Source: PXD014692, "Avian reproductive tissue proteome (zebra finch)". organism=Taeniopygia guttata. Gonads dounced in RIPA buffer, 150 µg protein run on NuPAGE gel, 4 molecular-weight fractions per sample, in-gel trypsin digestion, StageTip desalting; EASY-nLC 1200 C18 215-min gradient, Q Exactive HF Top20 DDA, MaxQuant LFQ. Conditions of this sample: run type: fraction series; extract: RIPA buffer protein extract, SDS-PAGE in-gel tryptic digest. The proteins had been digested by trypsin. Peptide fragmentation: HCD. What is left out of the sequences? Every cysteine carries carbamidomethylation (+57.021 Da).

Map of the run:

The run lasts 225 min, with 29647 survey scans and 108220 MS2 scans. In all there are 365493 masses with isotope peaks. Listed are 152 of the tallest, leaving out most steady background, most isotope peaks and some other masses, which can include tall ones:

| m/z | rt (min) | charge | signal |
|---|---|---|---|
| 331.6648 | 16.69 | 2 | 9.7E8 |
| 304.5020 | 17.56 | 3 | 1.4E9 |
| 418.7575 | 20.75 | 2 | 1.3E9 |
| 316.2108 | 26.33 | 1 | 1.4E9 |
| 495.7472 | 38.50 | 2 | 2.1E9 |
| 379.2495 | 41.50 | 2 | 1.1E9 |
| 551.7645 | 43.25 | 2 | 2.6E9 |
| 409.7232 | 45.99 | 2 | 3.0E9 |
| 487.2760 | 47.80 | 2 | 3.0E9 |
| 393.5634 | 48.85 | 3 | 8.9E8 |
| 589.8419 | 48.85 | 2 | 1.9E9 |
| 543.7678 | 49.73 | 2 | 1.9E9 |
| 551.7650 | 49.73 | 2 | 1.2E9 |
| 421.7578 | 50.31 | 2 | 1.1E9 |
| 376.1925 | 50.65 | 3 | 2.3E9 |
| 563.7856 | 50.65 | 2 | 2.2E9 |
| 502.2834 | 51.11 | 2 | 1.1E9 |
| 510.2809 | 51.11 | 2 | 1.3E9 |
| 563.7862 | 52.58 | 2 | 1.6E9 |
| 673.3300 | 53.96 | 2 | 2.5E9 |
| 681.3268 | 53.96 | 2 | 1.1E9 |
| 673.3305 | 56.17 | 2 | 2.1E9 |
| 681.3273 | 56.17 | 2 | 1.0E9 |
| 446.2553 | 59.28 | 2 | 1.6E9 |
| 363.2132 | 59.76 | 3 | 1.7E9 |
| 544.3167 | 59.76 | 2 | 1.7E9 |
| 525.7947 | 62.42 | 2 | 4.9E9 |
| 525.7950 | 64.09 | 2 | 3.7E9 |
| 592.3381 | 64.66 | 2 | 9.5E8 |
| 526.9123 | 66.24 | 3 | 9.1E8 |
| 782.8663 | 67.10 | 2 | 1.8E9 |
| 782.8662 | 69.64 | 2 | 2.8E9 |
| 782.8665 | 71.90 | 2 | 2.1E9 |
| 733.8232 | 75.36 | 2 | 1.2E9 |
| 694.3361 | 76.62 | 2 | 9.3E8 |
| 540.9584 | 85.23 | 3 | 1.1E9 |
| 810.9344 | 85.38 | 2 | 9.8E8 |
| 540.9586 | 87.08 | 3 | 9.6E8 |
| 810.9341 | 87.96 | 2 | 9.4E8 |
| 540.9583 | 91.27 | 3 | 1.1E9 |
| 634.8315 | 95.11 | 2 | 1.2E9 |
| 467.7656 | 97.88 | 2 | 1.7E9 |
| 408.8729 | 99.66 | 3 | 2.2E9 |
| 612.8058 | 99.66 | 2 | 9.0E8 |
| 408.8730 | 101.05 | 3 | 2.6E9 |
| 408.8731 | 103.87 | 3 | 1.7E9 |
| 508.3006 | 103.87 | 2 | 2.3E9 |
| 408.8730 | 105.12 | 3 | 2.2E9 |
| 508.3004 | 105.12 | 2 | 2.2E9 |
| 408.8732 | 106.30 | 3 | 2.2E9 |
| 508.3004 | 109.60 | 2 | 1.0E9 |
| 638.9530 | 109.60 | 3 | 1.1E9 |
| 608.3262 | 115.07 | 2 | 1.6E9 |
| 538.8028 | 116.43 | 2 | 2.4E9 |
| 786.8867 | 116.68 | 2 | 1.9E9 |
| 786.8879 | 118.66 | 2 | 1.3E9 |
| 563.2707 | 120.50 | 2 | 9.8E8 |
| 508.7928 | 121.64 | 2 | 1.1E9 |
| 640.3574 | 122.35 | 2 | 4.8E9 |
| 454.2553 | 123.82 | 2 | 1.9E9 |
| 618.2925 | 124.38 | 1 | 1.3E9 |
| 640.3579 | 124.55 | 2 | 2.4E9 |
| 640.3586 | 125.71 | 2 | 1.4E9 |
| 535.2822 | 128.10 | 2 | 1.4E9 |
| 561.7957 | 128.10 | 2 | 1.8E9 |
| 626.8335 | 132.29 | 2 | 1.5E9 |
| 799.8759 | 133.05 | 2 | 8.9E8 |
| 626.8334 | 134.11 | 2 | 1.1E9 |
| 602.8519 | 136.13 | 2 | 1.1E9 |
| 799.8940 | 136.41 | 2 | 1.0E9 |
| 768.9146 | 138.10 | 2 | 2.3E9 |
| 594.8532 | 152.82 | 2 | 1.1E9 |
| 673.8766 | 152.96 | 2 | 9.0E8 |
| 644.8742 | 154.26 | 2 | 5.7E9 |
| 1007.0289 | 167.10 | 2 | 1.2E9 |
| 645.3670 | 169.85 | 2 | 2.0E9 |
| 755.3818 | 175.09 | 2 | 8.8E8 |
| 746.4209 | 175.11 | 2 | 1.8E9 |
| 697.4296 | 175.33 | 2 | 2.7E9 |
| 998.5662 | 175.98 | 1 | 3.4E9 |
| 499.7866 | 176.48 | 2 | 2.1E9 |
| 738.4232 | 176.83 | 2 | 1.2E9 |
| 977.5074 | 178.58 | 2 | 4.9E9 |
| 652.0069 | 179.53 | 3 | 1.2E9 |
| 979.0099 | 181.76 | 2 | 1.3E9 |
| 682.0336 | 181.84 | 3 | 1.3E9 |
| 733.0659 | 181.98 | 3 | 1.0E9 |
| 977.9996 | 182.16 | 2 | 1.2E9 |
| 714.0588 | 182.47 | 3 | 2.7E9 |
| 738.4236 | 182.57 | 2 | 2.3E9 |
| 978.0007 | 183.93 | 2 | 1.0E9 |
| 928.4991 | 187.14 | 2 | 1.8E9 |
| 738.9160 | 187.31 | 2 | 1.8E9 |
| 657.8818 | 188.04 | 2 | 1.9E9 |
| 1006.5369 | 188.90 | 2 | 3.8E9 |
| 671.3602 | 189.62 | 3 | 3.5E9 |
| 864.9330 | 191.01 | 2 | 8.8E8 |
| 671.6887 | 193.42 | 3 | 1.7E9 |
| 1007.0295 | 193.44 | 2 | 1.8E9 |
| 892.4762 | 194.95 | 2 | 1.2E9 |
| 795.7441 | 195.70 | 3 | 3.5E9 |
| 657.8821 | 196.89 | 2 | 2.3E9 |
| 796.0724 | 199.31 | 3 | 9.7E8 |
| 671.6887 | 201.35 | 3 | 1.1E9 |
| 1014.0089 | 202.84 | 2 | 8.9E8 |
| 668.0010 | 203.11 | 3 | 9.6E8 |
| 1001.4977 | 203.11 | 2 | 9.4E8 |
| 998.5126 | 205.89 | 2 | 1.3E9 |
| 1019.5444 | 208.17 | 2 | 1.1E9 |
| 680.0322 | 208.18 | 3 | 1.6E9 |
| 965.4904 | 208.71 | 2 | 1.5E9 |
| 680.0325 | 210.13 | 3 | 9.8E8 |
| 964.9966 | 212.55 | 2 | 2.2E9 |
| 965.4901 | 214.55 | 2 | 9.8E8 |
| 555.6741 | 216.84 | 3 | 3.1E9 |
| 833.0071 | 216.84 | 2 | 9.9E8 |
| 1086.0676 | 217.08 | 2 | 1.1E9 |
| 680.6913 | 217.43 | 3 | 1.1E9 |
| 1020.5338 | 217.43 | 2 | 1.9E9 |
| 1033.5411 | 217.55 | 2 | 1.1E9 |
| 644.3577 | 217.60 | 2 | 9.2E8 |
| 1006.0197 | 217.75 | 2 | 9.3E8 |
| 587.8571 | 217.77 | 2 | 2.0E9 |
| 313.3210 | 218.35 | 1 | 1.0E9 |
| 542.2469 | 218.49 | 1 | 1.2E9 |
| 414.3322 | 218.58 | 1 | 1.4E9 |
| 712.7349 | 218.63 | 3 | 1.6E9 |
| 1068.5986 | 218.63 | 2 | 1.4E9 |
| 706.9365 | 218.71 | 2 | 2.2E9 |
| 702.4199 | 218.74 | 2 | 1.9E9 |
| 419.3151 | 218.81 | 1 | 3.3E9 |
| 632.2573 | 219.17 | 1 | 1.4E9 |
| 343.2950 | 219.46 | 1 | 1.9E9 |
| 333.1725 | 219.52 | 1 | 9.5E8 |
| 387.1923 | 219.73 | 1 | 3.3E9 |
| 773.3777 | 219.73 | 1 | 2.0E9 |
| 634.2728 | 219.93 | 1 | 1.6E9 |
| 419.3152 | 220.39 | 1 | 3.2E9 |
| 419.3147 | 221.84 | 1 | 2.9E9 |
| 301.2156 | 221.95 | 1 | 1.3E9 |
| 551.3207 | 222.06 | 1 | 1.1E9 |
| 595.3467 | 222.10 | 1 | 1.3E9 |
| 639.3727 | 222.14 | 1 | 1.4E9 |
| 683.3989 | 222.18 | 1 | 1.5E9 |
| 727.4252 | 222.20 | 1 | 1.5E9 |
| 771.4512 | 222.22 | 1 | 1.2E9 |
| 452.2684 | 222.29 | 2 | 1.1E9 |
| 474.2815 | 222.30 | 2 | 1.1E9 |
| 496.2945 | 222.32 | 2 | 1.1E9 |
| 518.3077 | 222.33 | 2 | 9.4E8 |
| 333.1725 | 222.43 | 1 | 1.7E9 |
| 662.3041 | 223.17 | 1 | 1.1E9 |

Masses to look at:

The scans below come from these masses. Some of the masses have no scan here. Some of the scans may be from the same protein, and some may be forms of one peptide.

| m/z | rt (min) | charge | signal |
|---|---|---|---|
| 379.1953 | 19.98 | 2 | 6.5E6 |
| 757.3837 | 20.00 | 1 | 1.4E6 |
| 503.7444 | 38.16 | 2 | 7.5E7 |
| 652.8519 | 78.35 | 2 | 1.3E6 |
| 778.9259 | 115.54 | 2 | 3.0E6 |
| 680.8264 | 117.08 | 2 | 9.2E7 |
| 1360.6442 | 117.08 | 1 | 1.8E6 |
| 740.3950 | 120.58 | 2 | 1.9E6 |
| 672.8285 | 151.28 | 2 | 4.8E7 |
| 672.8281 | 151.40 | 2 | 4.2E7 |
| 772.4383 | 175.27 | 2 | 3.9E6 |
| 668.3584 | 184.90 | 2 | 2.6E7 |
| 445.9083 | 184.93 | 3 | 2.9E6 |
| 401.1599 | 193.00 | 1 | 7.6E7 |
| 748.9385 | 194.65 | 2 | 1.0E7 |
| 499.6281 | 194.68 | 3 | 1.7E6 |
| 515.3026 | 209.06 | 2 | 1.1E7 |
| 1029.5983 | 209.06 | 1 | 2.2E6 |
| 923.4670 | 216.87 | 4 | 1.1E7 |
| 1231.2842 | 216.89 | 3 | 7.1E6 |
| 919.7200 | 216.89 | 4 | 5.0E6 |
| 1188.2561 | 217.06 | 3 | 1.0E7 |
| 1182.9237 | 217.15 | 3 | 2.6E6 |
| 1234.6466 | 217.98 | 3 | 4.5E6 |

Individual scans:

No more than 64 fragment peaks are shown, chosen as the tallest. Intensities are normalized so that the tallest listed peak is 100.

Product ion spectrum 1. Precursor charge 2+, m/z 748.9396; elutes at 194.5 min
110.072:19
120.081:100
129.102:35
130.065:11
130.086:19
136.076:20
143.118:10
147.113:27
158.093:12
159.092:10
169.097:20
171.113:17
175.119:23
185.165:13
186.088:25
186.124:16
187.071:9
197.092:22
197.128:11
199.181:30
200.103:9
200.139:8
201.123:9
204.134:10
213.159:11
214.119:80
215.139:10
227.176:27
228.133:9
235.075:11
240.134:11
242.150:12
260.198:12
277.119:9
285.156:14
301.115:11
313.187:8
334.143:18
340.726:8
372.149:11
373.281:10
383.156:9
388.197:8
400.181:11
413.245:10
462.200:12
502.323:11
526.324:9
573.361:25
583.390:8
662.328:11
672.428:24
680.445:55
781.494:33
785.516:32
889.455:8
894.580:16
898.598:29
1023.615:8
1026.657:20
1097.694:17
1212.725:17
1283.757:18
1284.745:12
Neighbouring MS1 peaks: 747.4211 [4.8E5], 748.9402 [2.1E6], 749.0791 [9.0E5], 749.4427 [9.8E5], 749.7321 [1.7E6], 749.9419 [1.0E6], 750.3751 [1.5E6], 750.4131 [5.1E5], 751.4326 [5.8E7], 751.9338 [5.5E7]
Fragment annotation:
ion	m/z
b2	214.119
y1-18	129.102
y7	785.516
y8	898.598
y1	147.113
y5	573.361
y6	672.428
b2-17	197.092
y9	1026.657
y1-17	130.086
y12	1283.757
y10	1097.694
y11	1212.725
a2	186.124
b3	285.156
y2	260.198
int(NAD)	301.115
y4	502.323
b4	400.181
int(NADA)	372.149
y3	373.281
b4-17	383.156
int(AQL)	313.187
Sequences that fit:
- VNADAQLLVAELLK - almost certain
Protein: Centromere protein X (CENPX, A0A674HP85)

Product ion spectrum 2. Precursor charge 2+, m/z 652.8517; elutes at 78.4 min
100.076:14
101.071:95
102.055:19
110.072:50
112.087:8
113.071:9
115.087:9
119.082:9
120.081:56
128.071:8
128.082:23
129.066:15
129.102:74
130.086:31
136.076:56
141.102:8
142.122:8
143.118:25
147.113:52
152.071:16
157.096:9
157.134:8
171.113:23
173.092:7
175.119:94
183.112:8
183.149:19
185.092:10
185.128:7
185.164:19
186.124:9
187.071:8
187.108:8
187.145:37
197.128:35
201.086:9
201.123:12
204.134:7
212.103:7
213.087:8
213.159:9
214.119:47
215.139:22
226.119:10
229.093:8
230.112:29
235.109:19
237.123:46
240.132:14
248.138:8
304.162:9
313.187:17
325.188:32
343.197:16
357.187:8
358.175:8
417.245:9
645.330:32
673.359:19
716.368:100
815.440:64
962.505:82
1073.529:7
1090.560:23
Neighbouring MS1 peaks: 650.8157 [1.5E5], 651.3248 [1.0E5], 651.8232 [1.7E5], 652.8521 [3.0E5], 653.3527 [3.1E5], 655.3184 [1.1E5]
Fragment annotation:
ion	m/z
y6	716.368
Imm-Q	101.071
y1	175.119
y8	962.505
y7	815.440
Imm-F	120.081
a2	187.145
b2-18	197.128
y5	645.330
b3-18	325.188
y9	1090.560
b2	215.139
Imm-E	102.055
b3	343.197
y2	304.162
y3	417.245
Imm-R-17	112.087
y9-17	1073.529
Sequences that fit:
- LTQFVANNLER - almost certain
Protein: BLOC-1 related complex subunit 6 (A0A674HLM4)

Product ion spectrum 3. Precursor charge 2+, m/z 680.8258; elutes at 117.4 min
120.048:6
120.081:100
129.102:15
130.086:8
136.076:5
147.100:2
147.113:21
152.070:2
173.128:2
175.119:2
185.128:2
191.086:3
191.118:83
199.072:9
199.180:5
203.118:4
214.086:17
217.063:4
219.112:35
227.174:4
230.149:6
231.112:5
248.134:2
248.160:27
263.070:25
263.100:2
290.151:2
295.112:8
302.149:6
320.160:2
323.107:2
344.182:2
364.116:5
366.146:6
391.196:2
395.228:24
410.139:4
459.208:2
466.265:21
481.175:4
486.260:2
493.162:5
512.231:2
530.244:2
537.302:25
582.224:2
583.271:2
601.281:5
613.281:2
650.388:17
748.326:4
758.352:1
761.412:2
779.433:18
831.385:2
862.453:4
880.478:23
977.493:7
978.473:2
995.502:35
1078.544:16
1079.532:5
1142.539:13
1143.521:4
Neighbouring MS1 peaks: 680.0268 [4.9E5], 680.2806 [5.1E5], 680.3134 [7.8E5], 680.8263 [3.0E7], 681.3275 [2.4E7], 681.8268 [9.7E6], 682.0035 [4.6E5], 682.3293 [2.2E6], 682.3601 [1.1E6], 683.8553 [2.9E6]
Fragment annotation:
ion	m/z
Imm-F	120.081
a2	191.118
y9	995.502
b2	219.112
y2	248.160
y5	537.302
int(M[Oxidation]D)	263.070
y3	395.228
y8	880.478
y4	466.265
y1	147.113
y7	779.433
y6	650.388
y10-64	1078.544
y1-18	129.102
y10	1142.539
y1-17	130.086
int(FM[Oxidation])	295.112
y9-18	977.493
y2-18	230.149
b3-64	302.149
b3	366.146
int(M[Oxidation]DT)	364.116
int(M[Oxidation]DTE)	493.162
b4	481.175
int(FM[Oxidation]D)	410.139
int(DTEL)	459.208
int(LA)	185.128
y7-18	761.412
b8-64	831.385
int(AAF)	290.151
y9-17	978.473
int(AFT)	320.160
int(TEL)	344.182
int(AAFT)	391.196
b5	582.224
Sequences that fit:
- AFM[Oxidation]DTELAAFTK - almost certain
Protein: Protein S100 (S100A11, A0A674G793)

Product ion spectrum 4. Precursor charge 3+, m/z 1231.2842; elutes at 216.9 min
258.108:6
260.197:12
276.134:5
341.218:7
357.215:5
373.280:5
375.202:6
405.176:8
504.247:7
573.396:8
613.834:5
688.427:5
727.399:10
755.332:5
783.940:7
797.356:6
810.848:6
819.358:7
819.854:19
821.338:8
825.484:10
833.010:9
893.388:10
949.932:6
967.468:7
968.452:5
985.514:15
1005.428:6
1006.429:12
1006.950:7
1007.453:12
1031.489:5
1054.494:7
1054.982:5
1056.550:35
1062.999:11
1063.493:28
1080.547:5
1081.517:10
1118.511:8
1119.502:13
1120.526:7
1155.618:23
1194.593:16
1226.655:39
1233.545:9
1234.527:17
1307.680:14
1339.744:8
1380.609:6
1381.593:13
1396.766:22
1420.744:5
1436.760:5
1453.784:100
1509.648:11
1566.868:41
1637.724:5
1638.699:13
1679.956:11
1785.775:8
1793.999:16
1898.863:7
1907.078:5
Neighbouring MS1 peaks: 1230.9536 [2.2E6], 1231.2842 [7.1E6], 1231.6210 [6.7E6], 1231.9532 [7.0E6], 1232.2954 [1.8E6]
Fragment annotation:
ion	m/z
y14	1453.784
y15	1566.868
y11	1226.655
y9	1056.550
b18(2+)	1063.493
y10	1155.618
y13	1396.766
b14(2+)	819.854
b11	1234.527
y17	1793.999
y8	985.514
b14	1638.699
b12	1381.593
b10	1119.502
b9	1006.429
y2	260.197
b17(2+) 13C	1007.453
b13	1509.648
y16	1679.956
y14(2+)	727.399
y7	825.484
b15(2+)	893.388
y5	573.396
int(FQE)	405.176
b15	1785.775
y12	1339.744
b7	821.338
b17(2+)	1006.950
b18-18(2+)	1054.494
int(LNL)	341.218
b4	504.247
b16	1898.863
y15(2+)	783.940
int(FLN)	375.202
int(QE)	258.108
b14-18(2+)	810.848
b16(2+)	949.932
y11(2+)	613.834
y14-17	1436.760
b18-17(2+)	1054.982
y18	1907.078
b3	357.215
y6	688.427
b13(2+)	755.332
int(FQ)	276.134
y3	373.280
Sequences that fit:
- KLDM[Oxidation]N[Deamidated]SDGQLDFQEFLNLIGGIAVACHDSLILK - highly likely
- KLDM[Oxidation]NSDGQ[Deamidated]LDFQEFLNLIGGIAVACHDSLILK - less likely
Too few site-determining ions to place the modification firmly.
Protein: Protein S100 (S100A11, A0A674G793)

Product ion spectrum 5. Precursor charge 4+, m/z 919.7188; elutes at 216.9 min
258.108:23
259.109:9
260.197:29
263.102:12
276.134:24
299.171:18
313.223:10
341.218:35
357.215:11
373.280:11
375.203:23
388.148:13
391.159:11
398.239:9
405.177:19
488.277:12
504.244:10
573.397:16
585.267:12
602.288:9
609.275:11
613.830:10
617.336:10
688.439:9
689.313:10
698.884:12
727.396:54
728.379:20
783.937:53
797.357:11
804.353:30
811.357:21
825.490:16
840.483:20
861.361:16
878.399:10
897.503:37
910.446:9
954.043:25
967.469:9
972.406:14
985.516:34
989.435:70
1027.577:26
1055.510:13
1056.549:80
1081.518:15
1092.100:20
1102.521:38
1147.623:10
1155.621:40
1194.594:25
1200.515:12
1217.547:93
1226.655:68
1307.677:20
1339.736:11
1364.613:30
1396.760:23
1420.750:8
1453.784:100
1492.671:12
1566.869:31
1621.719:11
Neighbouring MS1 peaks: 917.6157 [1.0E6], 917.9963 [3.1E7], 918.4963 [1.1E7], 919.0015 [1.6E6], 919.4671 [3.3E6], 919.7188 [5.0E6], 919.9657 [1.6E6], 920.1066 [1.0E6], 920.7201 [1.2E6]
Fragment annotation:
ion	m/z
y14	1453.784
b11	1217.547
y9	1056.549
b9	989.435
y11	1226.655
y14(2+)	727.396
y15(2+)	783.937
y10	1155.621
b10	1102.521
y17(2+)	897.503
int(LNL)	341.218
y8	985.516
y15	1566.869
b12	1364.613
b7	804.353
y2	260.197
y19(2+)	1027.577
y18(2+)	954.043
int(FQ)	276.134
y13	1396.760
int(FLN)	375.203
int(QE)	258.108
b14(2+)	811.357
y20(2+)	1092.100
y16(2+)	840.483
int(FQE)	405.177
int(GQL)	299.171
y5	573.397
y7	825.490
b9-17	972.406
int(SDGQ)	388.148
b5-17	585.267
b13	1492.671
int(DF)	263.102
b11-17	1200.515
y13(2+)	698.884
y3	373.280
b14	1621.719
int(DFQ)	391.159
b3	357.215
b11(2+)	609.275
y12	1339.736
y11(2+)	613.830
int(QLDF)	504.244
y21-17(2+)	1147.623
int(NLIG)	398.239
Sequences that fit:
- KLDMNSDGQLDFQEFLNLIGGIAVACHDSLILK as its M+1 isotope - almost certain
Protein: Protein S100 (S100A11, A0A674G793)

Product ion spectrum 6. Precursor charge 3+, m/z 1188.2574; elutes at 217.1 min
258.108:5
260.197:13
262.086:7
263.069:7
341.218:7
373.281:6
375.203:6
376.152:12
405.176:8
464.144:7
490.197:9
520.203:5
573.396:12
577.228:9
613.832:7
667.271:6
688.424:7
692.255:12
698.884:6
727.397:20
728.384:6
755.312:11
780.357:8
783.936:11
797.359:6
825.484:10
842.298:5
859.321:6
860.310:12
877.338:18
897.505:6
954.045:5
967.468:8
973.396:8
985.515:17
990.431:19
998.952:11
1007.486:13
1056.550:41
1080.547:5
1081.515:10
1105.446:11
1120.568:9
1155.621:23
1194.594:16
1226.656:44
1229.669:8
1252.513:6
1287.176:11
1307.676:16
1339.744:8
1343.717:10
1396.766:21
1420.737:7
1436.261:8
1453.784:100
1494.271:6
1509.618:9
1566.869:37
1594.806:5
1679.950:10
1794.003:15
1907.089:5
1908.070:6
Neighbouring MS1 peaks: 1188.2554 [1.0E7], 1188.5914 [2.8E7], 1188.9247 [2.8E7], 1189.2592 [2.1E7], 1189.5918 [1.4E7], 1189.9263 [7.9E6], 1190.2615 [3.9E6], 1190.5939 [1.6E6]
Compared with scan 4, this peptide measures about 129.08 Da lighter. Shared peaks include that scan's y13, y14, y14(2+), y15, y15(2+), y16, y17 and y18. Shifted by that mass: that scan's b7 to 692.255 (b6 here), b9 to 877.338 (b8 here), b11 to 1105.446 (b10 here), b12 to 1252.513 (b11 here), b14 to 1509.618 (b13 here).
Fragment annotation:
ion	m/z
y14	1453.784
y11	1226.656
y9	1056.550
y15	1566.869
y10	1155.621
y13	1396.766
y14(2+)	727.397
b8	877.338
y8	985.515
y17	1794.003
y2	260.197
b3	376.152
y5	573.396
b6	692.255
b8-17	860.310
y23(2+)	1287.176
b10	1105.446
y15(2+)	783.936
y7	825.484
y24(2+)	1343.717
y16	1679.950
b5	577.228
b4	490.197
b13	1509.618
y12	1339.744
b9-17	973.396
int(FQE)	405.176
y26(2+)	1436.261
y22(2+)	1229.669
int(M[Oxidation]N)	262.086
y11(2+)	613.832
int(DM[Oxidation]NS)	464.144
int(LNL)	341.218
int(DM[Oxidation])	263.069
y6	688.424
y3	373.281
int(FLN)	375.203
b8-18	859.321
b11	1252.513
y17(2+)	897.505
y13(2+)	698.884
y18	1907.089
int(DFQE)	520.203
y18(2+)	954.045
int(QE)	258.108
Sequences that fit:
- LDM[Oxidation]NSDGQLDFQEFLNLIGGIAVACHDSLILK - almost certain
Protein: Protein S100 (S100A11, A0A674G793)

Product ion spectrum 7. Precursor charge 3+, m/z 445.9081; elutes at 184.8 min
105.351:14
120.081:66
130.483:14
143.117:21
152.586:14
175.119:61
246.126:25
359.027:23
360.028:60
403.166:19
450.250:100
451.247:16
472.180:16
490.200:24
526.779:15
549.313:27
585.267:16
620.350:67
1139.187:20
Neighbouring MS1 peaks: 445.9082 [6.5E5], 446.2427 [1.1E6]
Fragment annotation:
ion	m/z
y3	450.250
y5	620.350
Imm-F	120.081
y1	175.119
y4	549.313
a2	246.126
b4	490.200
b3	403.166
b4-18	472.180
b5-18	585.267
Sequences that fit:
- CIESLLAVFQR - almost certain
Protein: Protein S100 (S100A11, A0A674G793)

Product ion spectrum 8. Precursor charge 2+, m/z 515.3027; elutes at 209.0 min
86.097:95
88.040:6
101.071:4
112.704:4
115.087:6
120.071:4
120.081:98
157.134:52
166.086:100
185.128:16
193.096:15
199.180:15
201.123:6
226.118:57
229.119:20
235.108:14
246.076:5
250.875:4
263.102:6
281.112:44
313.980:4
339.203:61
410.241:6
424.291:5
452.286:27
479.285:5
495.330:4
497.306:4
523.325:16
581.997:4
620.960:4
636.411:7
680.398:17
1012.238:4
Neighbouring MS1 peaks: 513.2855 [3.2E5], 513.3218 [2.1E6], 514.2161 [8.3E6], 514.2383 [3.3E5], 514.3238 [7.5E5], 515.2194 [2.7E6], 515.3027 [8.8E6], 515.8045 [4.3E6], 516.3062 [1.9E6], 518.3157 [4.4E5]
Fragment annotation:
ion	m/z
y1	166.086
Imm-F	120.081
Imm-L/I	86.097
int(LPQ)	339.203
int(PQ)	226.118
a2	157.134
y2	281.112
int(LPQL)	452.286
int(LD)	229.119
int(PQLLLD)	680.398
b5	523.325
b2	185.128
b6	636.411
y2-18	263.102
b4	410.241
Imm-D	88.040
int(LD-28)	201.123
Imm-Q	101.071
a5	495.330
Sequences that fit:
- ALPQLLLDF - almost certain
Protein: Centromere protein X (CENPX, A0A674HP85)

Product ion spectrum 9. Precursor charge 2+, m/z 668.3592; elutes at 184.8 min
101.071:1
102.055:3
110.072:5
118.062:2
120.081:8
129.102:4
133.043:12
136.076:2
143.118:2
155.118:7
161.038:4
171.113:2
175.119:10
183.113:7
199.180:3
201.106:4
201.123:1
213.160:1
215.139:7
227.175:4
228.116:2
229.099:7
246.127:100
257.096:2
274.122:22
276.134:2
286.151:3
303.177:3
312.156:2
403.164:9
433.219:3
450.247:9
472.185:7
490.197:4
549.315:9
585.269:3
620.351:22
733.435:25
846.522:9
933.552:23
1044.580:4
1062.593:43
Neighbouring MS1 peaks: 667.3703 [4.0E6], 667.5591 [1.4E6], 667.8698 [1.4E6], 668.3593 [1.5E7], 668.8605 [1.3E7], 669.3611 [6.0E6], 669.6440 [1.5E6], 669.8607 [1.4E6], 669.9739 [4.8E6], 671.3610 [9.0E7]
Same neutral mass as scan 7, in a different charge state and at about the same time. Shared peaks include that scan's b3, b4, y1, y3, y4 and y5.
Fragment annotation:
ion	m/z
a2	246.127
y9	1062.593
y6	733.435
y8	933.552
y5	620.351
b2	274.122
a1	133.043
y1	175.119
y4	549.315
b3	403.164
y3	450.247
y7	846.522
Imm-F	120.081
b4-18	472.185
int(SL-18)	183.113
y9-18	1044.580
int(LL)	227.175
b4	490.197
int(LL-28)	199.180
Imm-E	102.055
y2	303.177
y3-17	433.219
y2-17	286.151
b5-18	585.269
int(AV-28)	143.118
int(AV)	171.113
int(FQ)	276.134
Imm-Q	101.071
int(SL)	201.123
Sequences that fit:
- CIESLLAVFQR - almost certain
Protein: Protein S100 (S100A11, A0A674G793)

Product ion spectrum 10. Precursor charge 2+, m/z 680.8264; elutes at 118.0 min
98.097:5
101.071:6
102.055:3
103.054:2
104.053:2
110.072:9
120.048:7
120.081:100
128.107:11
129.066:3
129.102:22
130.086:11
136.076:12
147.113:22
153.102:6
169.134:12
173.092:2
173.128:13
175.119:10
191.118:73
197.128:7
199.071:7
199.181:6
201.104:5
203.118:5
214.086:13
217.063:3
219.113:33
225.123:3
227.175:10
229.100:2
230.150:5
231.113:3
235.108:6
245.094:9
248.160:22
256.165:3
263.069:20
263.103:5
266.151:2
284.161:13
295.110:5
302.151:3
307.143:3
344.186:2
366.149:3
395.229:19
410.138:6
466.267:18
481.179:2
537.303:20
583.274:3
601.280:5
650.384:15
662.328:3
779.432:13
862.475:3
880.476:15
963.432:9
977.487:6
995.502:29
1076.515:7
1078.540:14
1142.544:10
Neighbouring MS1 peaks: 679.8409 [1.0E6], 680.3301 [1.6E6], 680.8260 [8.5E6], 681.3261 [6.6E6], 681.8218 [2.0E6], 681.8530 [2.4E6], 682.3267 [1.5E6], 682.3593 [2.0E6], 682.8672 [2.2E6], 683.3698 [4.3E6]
The same precursor as scan 3. Recurring here: that scan's y3, y4, y5, y6, y7, y8, y9 and y10.
Fragment annotation:
ion	m/z
Imm-F	120.081
a2	191.118
b2	219.113
y9	995.502
y2	248.160
y1-18	129.102
y1	147.113
y5	537.303
int(M[Oxidation]D)	263.069
y3	395.229
y4	466.267
y8	880.476
y6	650.384
y10-64	1078.540
y7	779.432
y1-17	130.086
y10	1142.544
int(FM[Oxidation]D)	410.138
y9-18	977.487
y2-18	230.150
int(FM[Oxidation])	295.110
b2-18	201.104
Imm-E	102.055
b3	366.149
b3-64	302.151
int(LAA)	256.165
y8-18	862.475
b4	481.179
Imm-M	104.053
Sequences that fit:
- AFM[Oxidation]DTELAAFTK - almost certain
Protein: Protein S100 (S100A11, A0A674G793)

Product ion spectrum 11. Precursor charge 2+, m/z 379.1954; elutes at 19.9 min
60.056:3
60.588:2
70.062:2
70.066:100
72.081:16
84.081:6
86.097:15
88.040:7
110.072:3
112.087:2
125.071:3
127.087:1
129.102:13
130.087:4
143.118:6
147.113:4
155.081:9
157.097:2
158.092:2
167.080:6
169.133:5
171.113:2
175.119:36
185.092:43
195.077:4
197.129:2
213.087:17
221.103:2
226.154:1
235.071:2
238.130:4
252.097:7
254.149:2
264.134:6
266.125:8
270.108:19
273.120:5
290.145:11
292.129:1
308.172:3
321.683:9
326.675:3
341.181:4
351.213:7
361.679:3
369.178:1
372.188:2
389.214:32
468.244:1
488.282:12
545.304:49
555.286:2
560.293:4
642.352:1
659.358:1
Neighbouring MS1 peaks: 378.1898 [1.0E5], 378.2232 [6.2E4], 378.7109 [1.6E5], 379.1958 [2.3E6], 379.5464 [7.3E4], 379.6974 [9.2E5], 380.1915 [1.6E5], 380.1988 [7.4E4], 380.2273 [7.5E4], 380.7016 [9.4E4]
Fragment annotation:
ion	m/z
Imm-P	70.066
y5	545.304
a2	185.092
y1	175.119
y3	389.214
b3	270.108
b2	213.087
Imm-V	72.081
int(GV-28)	129.102
y4	488.282
y2	290.145
int(PG)	155.081
y6(2+)	321.683
a1	88.040
b3-18	252.097
y2-17	273.120
a4	341.181
b2-18	195.077
y1-17	158.092
y3-17	372.188
int(GV)	157.097
Imm-R-17	112.087
int(PGV)	254.149
b4	369.178
b5	468.244
int(PG-28)	127.087
y6	642.352
Sequences that fit:
- DPGVVDR - almost certain
Protein: Protein S100 (S100A11, A0A674G793)

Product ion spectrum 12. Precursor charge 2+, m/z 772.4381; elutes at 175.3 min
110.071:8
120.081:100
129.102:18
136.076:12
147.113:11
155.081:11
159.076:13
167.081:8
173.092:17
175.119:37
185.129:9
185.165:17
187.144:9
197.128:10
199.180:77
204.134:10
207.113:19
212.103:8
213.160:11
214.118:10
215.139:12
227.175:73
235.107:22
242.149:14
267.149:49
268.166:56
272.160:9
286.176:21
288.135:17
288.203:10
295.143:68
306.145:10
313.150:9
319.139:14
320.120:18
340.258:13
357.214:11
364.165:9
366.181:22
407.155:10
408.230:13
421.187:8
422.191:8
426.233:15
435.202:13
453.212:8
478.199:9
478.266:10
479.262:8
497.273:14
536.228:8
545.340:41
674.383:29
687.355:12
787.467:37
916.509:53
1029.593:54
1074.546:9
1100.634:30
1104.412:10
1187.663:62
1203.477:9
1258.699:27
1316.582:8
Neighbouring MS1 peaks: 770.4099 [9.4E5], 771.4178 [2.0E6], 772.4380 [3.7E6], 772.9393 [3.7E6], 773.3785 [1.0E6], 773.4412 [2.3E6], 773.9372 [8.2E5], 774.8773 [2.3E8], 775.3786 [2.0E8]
Fragment annotation:
ion	m/z
y11	1187.663
b3-18	268.166
y9	1029.593
y8	916.509
y5	545.340
y1	175.119
y7	787.467
y10	1100.634
y6	674.383
y12	1258.699
b3	286.176
b2	173.092
b5-18	426.233
b6-18	497.273
b4	357.214
b2-18	155.081
y2	288.203
int(LAS)	272.160
Sequences that fit:
- ATLASALELEGTVLR - almost certain
Protein: BLOC-1 related complex subunit 6 (A0A674HLM4)

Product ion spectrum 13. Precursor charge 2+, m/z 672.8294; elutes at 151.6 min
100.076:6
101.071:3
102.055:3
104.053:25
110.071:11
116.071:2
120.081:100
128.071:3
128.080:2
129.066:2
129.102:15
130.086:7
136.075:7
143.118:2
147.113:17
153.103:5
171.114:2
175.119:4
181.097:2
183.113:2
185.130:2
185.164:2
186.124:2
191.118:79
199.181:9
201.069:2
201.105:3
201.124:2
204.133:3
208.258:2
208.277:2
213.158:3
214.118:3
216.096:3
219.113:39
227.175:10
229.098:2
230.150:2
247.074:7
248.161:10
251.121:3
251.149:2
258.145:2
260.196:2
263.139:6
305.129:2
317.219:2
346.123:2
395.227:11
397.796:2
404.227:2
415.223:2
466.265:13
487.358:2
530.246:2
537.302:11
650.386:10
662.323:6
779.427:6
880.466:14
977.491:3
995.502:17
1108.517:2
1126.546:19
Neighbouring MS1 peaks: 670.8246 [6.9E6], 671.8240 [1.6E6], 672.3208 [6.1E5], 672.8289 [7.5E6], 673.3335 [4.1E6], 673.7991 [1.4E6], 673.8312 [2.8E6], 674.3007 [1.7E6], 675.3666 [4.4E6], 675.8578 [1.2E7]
Relative to scan 3, the neutral mass is about 15.99 Da lighter. Shared peaks include scan 3's y2, y3, y4, y5, y6, y7, y8 and y9. Shifted by that mass: that scan's y10 to 1126.546.
Fragment annotation:
ion	m/z
Imm-F	120.081
a2	191.118
b2	219.113
Imm-M	104.053
y10	1126.546
y1	147.113
y9	995.502
y1-18	129.102
y8	880.466
y4	466.265
y3	395.227
y5	537.302
y6	650.386
y2	248.161
y1-17	130.086
int(MD)	247.074
y7	779.427
b2-18	201.105
y9-18	977.491
Imm-E	102.055
y2-18	230.150
int(DTE)	346.123
int(LA)	185.130
Sequences that fit:
- AFMDTELAAFTK - almost certain
Protein: Protein S100 (S100A11, A0A674G793)

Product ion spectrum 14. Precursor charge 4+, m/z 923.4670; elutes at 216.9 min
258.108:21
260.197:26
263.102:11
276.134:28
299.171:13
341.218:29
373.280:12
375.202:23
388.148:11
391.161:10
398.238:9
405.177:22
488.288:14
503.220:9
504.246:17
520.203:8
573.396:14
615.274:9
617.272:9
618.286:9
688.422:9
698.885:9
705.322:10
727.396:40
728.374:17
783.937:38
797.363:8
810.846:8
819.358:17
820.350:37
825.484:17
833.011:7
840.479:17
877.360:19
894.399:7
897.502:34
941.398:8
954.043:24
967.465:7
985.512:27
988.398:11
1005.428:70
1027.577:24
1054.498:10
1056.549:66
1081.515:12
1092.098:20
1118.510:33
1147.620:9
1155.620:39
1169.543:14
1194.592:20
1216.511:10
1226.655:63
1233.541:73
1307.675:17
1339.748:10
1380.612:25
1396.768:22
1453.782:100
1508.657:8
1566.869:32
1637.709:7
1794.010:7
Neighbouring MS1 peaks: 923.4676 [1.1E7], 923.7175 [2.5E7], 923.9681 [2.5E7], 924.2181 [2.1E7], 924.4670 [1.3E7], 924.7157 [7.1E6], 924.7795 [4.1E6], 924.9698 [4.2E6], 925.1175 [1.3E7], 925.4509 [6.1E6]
Relative to scan 4, this peptide measures about 0.99 Da lighter. Shared peaks include scan 4's y11, y12, y13, y14, y14(2+), y15, y15(2+) and y17. Moved by the same mass: that scan's b7 to 820.350, b9 to 1005.428, b10 to 1118.510, b11 to 1233.541, b12 to 1380.612.
Fragment annotation:
ion	m/z
y14	1453.782
b11	1233.541
b9	1005.428
y9	1056.549
y11	1226.655
y14(2+)	727.396
y10	1155.620
y15(2+)	783.937
b7	820.350
y17(2+)	897.502
b10	1118.510
y15	1566.869
int(LNL)	341.218
int(FQ)	276.134
y8	985.512
y2	260.197
b12	1380.612
y19(2+)	1027.577
y18(2+)	954.043
int(FLN)	375.202
int(FQE)	405.177
y13	1396.768
int(QE)	258.108
y20(2+)	1092.098
b4	504.246
b14(2+)	819.358
y16(2+)	840.479
y7	825.484
b11-64	1169.543
int(FLNL)	488.288
y5	573.396
int(GQL)	299.171
y3	373.280
int(SDGQ)	388.148
b9-17	988.398
int(DF)	263.102
b11-17	1216.511
b6	705.322
int(DFQ)	391.161
y12	1339.748
y21-17(2+)	1147.620
b5	618.286
int(NLIG)	398.238
y13(2+)	698.885
b9(2+)	503.220
y6	688.422
b11(2+)	617.272
b14-17(2+)	810.846
int(DFQE)	520.203
b13	1508.657
y17	1794.010
b14	1637.709
Sequences that fit:
- KLDM[Oxidation]NSDGQLDFQEFLNLIGGIAVACHDSLILK - almost certain
Protein: Protein S100 (S100A11, A0A674G793)

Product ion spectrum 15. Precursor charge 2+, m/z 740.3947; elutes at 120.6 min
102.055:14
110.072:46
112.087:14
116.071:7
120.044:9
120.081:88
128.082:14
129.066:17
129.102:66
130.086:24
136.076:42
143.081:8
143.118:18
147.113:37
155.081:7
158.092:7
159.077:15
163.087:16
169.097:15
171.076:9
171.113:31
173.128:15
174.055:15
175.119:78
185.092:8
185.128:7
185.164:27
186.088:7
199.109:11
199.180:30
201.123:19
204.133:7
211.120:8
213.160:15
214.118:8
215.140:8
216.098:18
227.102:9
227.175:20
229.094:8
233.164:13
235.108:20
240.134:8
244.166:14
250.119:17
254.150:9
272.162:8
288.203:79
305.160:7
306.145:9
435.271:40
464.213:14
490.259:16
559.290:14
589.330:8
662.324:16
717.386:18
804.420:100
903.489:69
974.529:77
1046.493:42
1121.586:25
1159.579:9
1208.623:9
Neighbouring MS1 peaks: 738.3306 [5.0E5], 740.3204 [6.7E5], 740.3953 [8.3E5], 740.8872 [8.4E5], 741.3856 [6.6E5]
Fragment annotation:
ion	m/z
y7	804.420
Imm-F	120.081
y2	288.203
y1	175.119
y9	974.529
y8	903.489
b2	171.113
y10	1121.586
int(SF)	235.108
int(SQ)	216.098
a2	143.118
y6	717.386
y4	490.259
int(GT)	159.077
a3	244.166
b6-18	559.290
Imm-R-17	112.087
int(SFA)	306.145
b3-18	254.150
y11	1208.623
y5	589.330
b3	272.162
y1-17	158.092
Sequences that fit:
- IGTSFAVSQVSDLR - almost certain
Protein: 18S rRNA (pseudouridine(1248)-N1)-methyltransferase (EMG1, H0ZSR8)

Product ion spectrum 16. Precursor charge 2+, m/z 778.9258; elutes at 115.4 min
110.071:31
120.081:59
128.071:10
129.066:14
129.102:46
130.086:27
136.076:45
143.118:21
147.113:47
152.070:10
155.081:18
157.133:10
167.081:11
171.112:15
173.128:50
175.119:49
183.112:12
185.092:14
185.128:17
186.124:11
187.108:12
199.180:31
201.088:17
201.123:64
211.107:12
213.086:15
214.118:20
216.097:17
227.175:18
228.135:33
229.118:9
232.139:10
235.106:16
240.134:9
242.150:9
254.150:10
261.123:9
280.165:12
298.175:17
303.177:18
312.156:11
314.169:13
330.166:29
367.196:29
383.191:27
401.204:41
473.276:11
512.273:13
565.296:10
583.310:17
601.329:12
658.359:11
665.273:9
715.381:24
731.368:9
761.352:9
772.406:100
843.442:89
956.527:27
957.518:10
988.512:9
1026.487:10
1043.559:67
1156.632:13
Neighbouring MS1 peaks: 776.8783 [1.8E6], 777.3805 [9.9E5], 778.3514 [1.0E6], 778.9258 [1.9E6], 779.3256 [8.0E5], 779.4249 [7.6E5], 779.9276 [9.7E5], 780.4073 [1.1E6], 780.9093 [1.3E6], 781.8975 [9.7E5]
Fragment annotation:
ion	m/z
y10	772.406
y11	843.442
y13	1043.559
b2	201.123
a2	173.128
y1	175.119
b4	401.204
int(VAG)	228.135
b3	330.166
y12	956.527
b4-18	383.191
y9	715.381
int(AV-28)	143.118
y3	303.177
b6-18	583.310
int(EA)	201.088
int(AL)	185.128
int(AV)	171.112
int(AG)	129.066
y14	1156.632
int(LEA)	314.169
b2-18	183.112
y8	658.359
b3-18	312.156
y5	473.276
y2	232.139
int(AL-28)	157.133
int(LAG)	242.150
Sequences that fit:
- SLEALSLAGGGGAAVAGR - almost certain
Protein: BLOC-1 related complex subunit 6 (A0A674HLM4)

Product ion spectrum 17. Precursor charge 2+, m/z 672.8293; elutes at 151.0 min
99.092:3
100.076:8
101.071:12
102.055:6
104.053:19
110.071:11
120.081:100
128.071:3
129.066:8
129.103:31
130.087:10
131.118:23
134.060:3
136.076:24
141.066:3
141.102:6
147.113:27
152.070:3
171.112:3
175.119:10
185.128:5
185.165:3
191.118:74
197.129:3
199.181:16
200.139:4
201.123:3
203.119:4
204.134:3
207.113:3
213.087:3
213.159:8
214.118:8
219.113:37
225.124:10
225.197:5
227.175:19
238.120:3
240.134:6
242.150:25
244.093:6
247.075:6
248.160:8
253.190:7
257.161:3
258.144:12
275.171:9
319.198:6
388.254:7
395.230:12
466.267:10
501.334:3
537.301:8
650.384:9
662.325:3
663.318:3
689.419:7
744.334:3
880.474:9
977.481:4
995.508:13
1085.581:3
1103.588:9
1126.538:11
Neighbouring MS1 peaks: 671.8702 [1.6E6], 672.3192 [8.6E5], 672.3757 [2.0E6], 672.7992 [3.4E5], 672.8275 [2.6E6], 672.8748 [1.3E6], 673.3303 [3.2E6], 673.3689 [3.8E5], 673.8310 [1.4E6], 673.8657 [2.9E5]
Same precursor as scan 13. Recurring here: scan 13's y2, y3, y4, y5, y6, y8, y9 and y10.
Fragment annotation:
ion	m/z
Imm-F	120.081
a2	191.118
b2	219.113
y1-18	129.103
y1	147.113
Imm-M	104.053
y9	995.508
y3	395.230
y10	1126.538
y4	466.267
y1-17	130.087
y6	650.384
y8	880.474
y2	248.160
y5	537.301
Imm-E	102.055
int(MD)	247.075
int(LA)	185.128
y9-18	977.481
Sequences that fit:
- AFMDTELAAFTK - almost certain
Protein: Protein S100 (S100A11, A0A674G793)

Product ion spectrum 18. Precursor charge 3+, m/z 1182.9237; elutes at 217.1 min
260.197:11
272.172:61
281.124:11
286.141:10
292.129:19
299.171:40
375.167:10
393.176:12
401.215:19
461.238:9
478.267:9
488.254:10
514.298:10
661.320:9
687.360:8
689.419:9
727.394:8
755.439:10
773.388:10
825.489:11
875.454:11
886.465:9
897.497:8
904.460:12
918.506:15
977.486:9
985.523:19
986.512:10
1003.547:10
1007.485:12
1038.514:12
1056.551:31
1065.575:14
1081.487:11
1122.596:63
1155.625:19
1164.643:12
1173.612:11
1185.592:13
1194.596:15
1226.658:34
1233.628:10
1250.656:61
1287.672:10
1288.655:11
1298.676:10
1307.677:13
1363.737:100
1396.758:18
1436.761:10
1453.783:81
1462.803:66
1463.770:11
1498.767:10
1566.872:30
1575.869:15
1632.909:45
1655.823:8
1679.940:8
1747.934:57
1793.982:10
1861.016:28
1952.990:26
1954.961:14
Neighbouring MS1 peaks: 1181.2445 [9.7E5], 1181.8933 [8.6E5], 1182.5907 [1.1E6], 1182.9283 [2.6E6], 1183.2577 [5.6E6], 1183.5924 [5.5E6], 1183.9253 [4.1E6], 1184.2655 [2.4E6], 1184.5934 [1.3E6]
Against scan 6, this peptide measures about 16.00 Da lighter. Shared peaks include scan 6's y11, y13, y14, y14(2+), y15, y16, y17 and y17(2+).
Fragment annotation:
ion	m/z
y14	1453.783
int(GQL)	299.171
y11	1226.658
y9	1056.551
y15	1566.872
y8	985.523
y10	1155.625
y13	1396.758
y7	825.489
y2	260.197
y14-17	1436.761
y17	1793.982
y17(2+)	897.497
y14(2+)	727.394
y16	1679.940
Sequences that fit:
- LDMNSDGQLDFQEFLNLIGGIAVACHDSLILK - highly likely
Protein: Protein S100 (S100A11, A0A674G793)

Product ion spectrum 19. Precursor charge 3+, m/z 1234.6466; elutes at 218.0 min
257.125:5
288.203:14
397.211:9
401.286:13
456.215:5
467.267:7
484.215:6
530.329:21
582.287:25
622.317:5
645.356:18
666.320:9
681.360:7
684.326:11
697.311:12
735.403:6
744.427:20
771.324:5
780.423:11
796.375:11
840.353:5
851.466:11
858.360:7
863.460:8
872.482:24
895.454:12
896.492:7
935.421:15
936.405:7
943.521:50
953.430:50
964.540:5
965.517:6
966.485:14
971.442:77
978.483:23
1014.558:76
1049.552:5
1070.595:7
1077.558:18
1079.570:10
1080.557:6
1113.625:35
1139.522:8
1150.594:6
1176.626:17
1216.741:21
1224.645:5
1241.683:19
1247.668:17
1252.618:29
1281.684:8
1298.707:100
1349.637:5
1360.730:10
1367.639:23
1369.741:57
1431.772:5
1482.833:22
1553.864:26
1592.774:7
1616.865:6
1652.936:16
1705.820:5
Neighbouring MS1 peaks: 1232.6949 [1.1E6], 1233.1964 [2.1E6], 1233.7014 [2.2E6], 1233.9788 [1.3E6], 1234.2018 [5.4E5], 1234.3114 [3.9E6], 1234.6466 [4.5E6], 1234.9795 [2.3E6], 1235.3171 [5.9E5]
Fragment annotation:
ion	m/z
y12	1298.707
b12	971.442
y9	1014.558
y13	1369.741
b12-18	953.430
y8	943.521
y10	1113.625
b15	1252.618
y15	1553.864
int(PGALQD)	582.287
y7	872.482
b16	1367.639
y14	1482.833
y4	530.329
y6	744.427
y11	1241.683
y5	645.356
y16	1652.936
y2	288.203
y3	401.286
b14	1139.522
y12-17	1281.684
b11	858.360
b11-18	840.353
b20	1705.820
b10	771.324
b5	456.215
int(AGQ)	257.125
y24(2+)	1224.645
b16-18	1349.637
Sequences that fit:
- GETPAGGGGSSIPAIDPGALQDVVALAGQVAAQVDELLR as its M+2 isotope - almost certain
Protein: BLOC-1 related complex subunit 6 (A0A674HLM4)

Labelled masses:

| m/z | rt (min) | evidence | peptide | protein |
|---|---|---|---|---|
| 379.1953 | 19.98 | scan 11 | DPGVVDR | S100A11 |
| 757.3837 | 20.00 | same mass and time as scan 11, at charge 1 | DPGVVDR | S100A11 |
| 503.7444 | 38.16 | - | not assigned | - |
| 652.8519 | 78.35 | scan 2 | LTQFVANNLER | BLOC-1 related complex subunit 6 (A0A674HLM4) |
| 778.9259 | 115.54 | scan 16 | SLEALSLAGGGGAAVAGR | BLOC-1 related complex subunit 6 (A0A674HLM4) |
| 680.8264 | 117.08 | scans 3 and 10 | AFM[Oxidation]DTELAAFTK | S100A11 |
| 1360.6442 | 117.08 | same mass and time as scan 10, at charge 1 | AFM[Oxidation]DTELAAFTK | S100A11 |
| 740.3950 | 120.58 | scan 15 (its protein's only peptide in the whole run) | IGTSFAVSQVSDLR | EMG1 (rests on one peptide) |
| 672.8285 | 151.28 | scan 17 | AFMDTELAAFTK | S100A11 |
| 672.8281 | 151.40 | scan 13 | AFMDTELAAFTK | S100A11 |
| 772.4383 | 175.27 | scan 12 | ATLASALELEGTVLR | BLOC-1 related complex subunit 6 (A0A674HLM4) |
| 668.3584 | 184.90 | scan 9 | CIESLLAVFQR | S100A11 |
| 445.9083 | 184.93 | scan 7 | CIESLLAVFQR | S100A11 |
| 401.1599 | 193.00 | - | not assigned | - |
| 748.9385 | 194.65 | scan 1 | VNADAQLLVAELLK | CENPX |
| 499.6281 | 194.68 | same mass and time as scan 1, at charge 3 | VNADAQLLVAELLK | CENPX |
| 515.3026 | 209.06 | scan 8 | ALPQLLLDF | CENPX |
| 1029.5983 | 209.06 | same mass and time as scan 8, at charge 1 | ALPQLLLDF | CENPX |
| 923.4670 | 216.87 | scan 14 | KLDM[Oxidation]NSDGQLDFQEFLNLIGGIAVACHDSLILK | S100A11 |
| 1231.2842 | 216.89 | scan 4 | KLDM[Oxidation]N[Deamidated]SDGQLDFQEFLNLIGGIAVACHDSLILK (site uncertain) | S100A11 |
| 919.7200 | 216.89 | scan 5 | KLDMNSDGQLDFQEFLNLIGGIAVACHDSLILK as its M+1 isotope | S100A11 |
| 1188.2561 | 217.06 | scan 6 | LDM[Oxidation]NSDGQLDFQEFLNLIGGIAVACHDSLILK | S100A11 |
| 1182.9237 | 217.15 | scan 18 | LDMNSDGQLDFQEFLNLIGGIAVACHDSLILK | S100A11 |
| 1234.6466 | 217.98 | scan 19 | GETPAGGGGSSIPAIDPGALQDVVALAGQVAAQVDELLR as its M+2 isotope | BLOC-1 related complex subunit 6 (A0A674HLM4) |

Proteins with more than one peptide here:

- Scans 1 and 8: 2 peptides of Centromere protein X (CENPX, A0A674HP85). These scans cover residues 31-44 and 74-82 of its 82 residues.
- Scans 2, 12, 16 and 19: 4 peptides of BLOC-1 related complex subunit 6 (A0A674HLM4). These scans cover residues 119-136, 144-158, 162-172 and 182-220 of its 297 residues.
- Scans 3, 4, 5, 6, 7, 9, 10, 11, 13, 14, 17 and 18: 5 peptides of Protein S100 (S100A11, A0A674G793). These scans cover residues 8-18, 36-47, 51-57 and 61-93 of its 97 residues.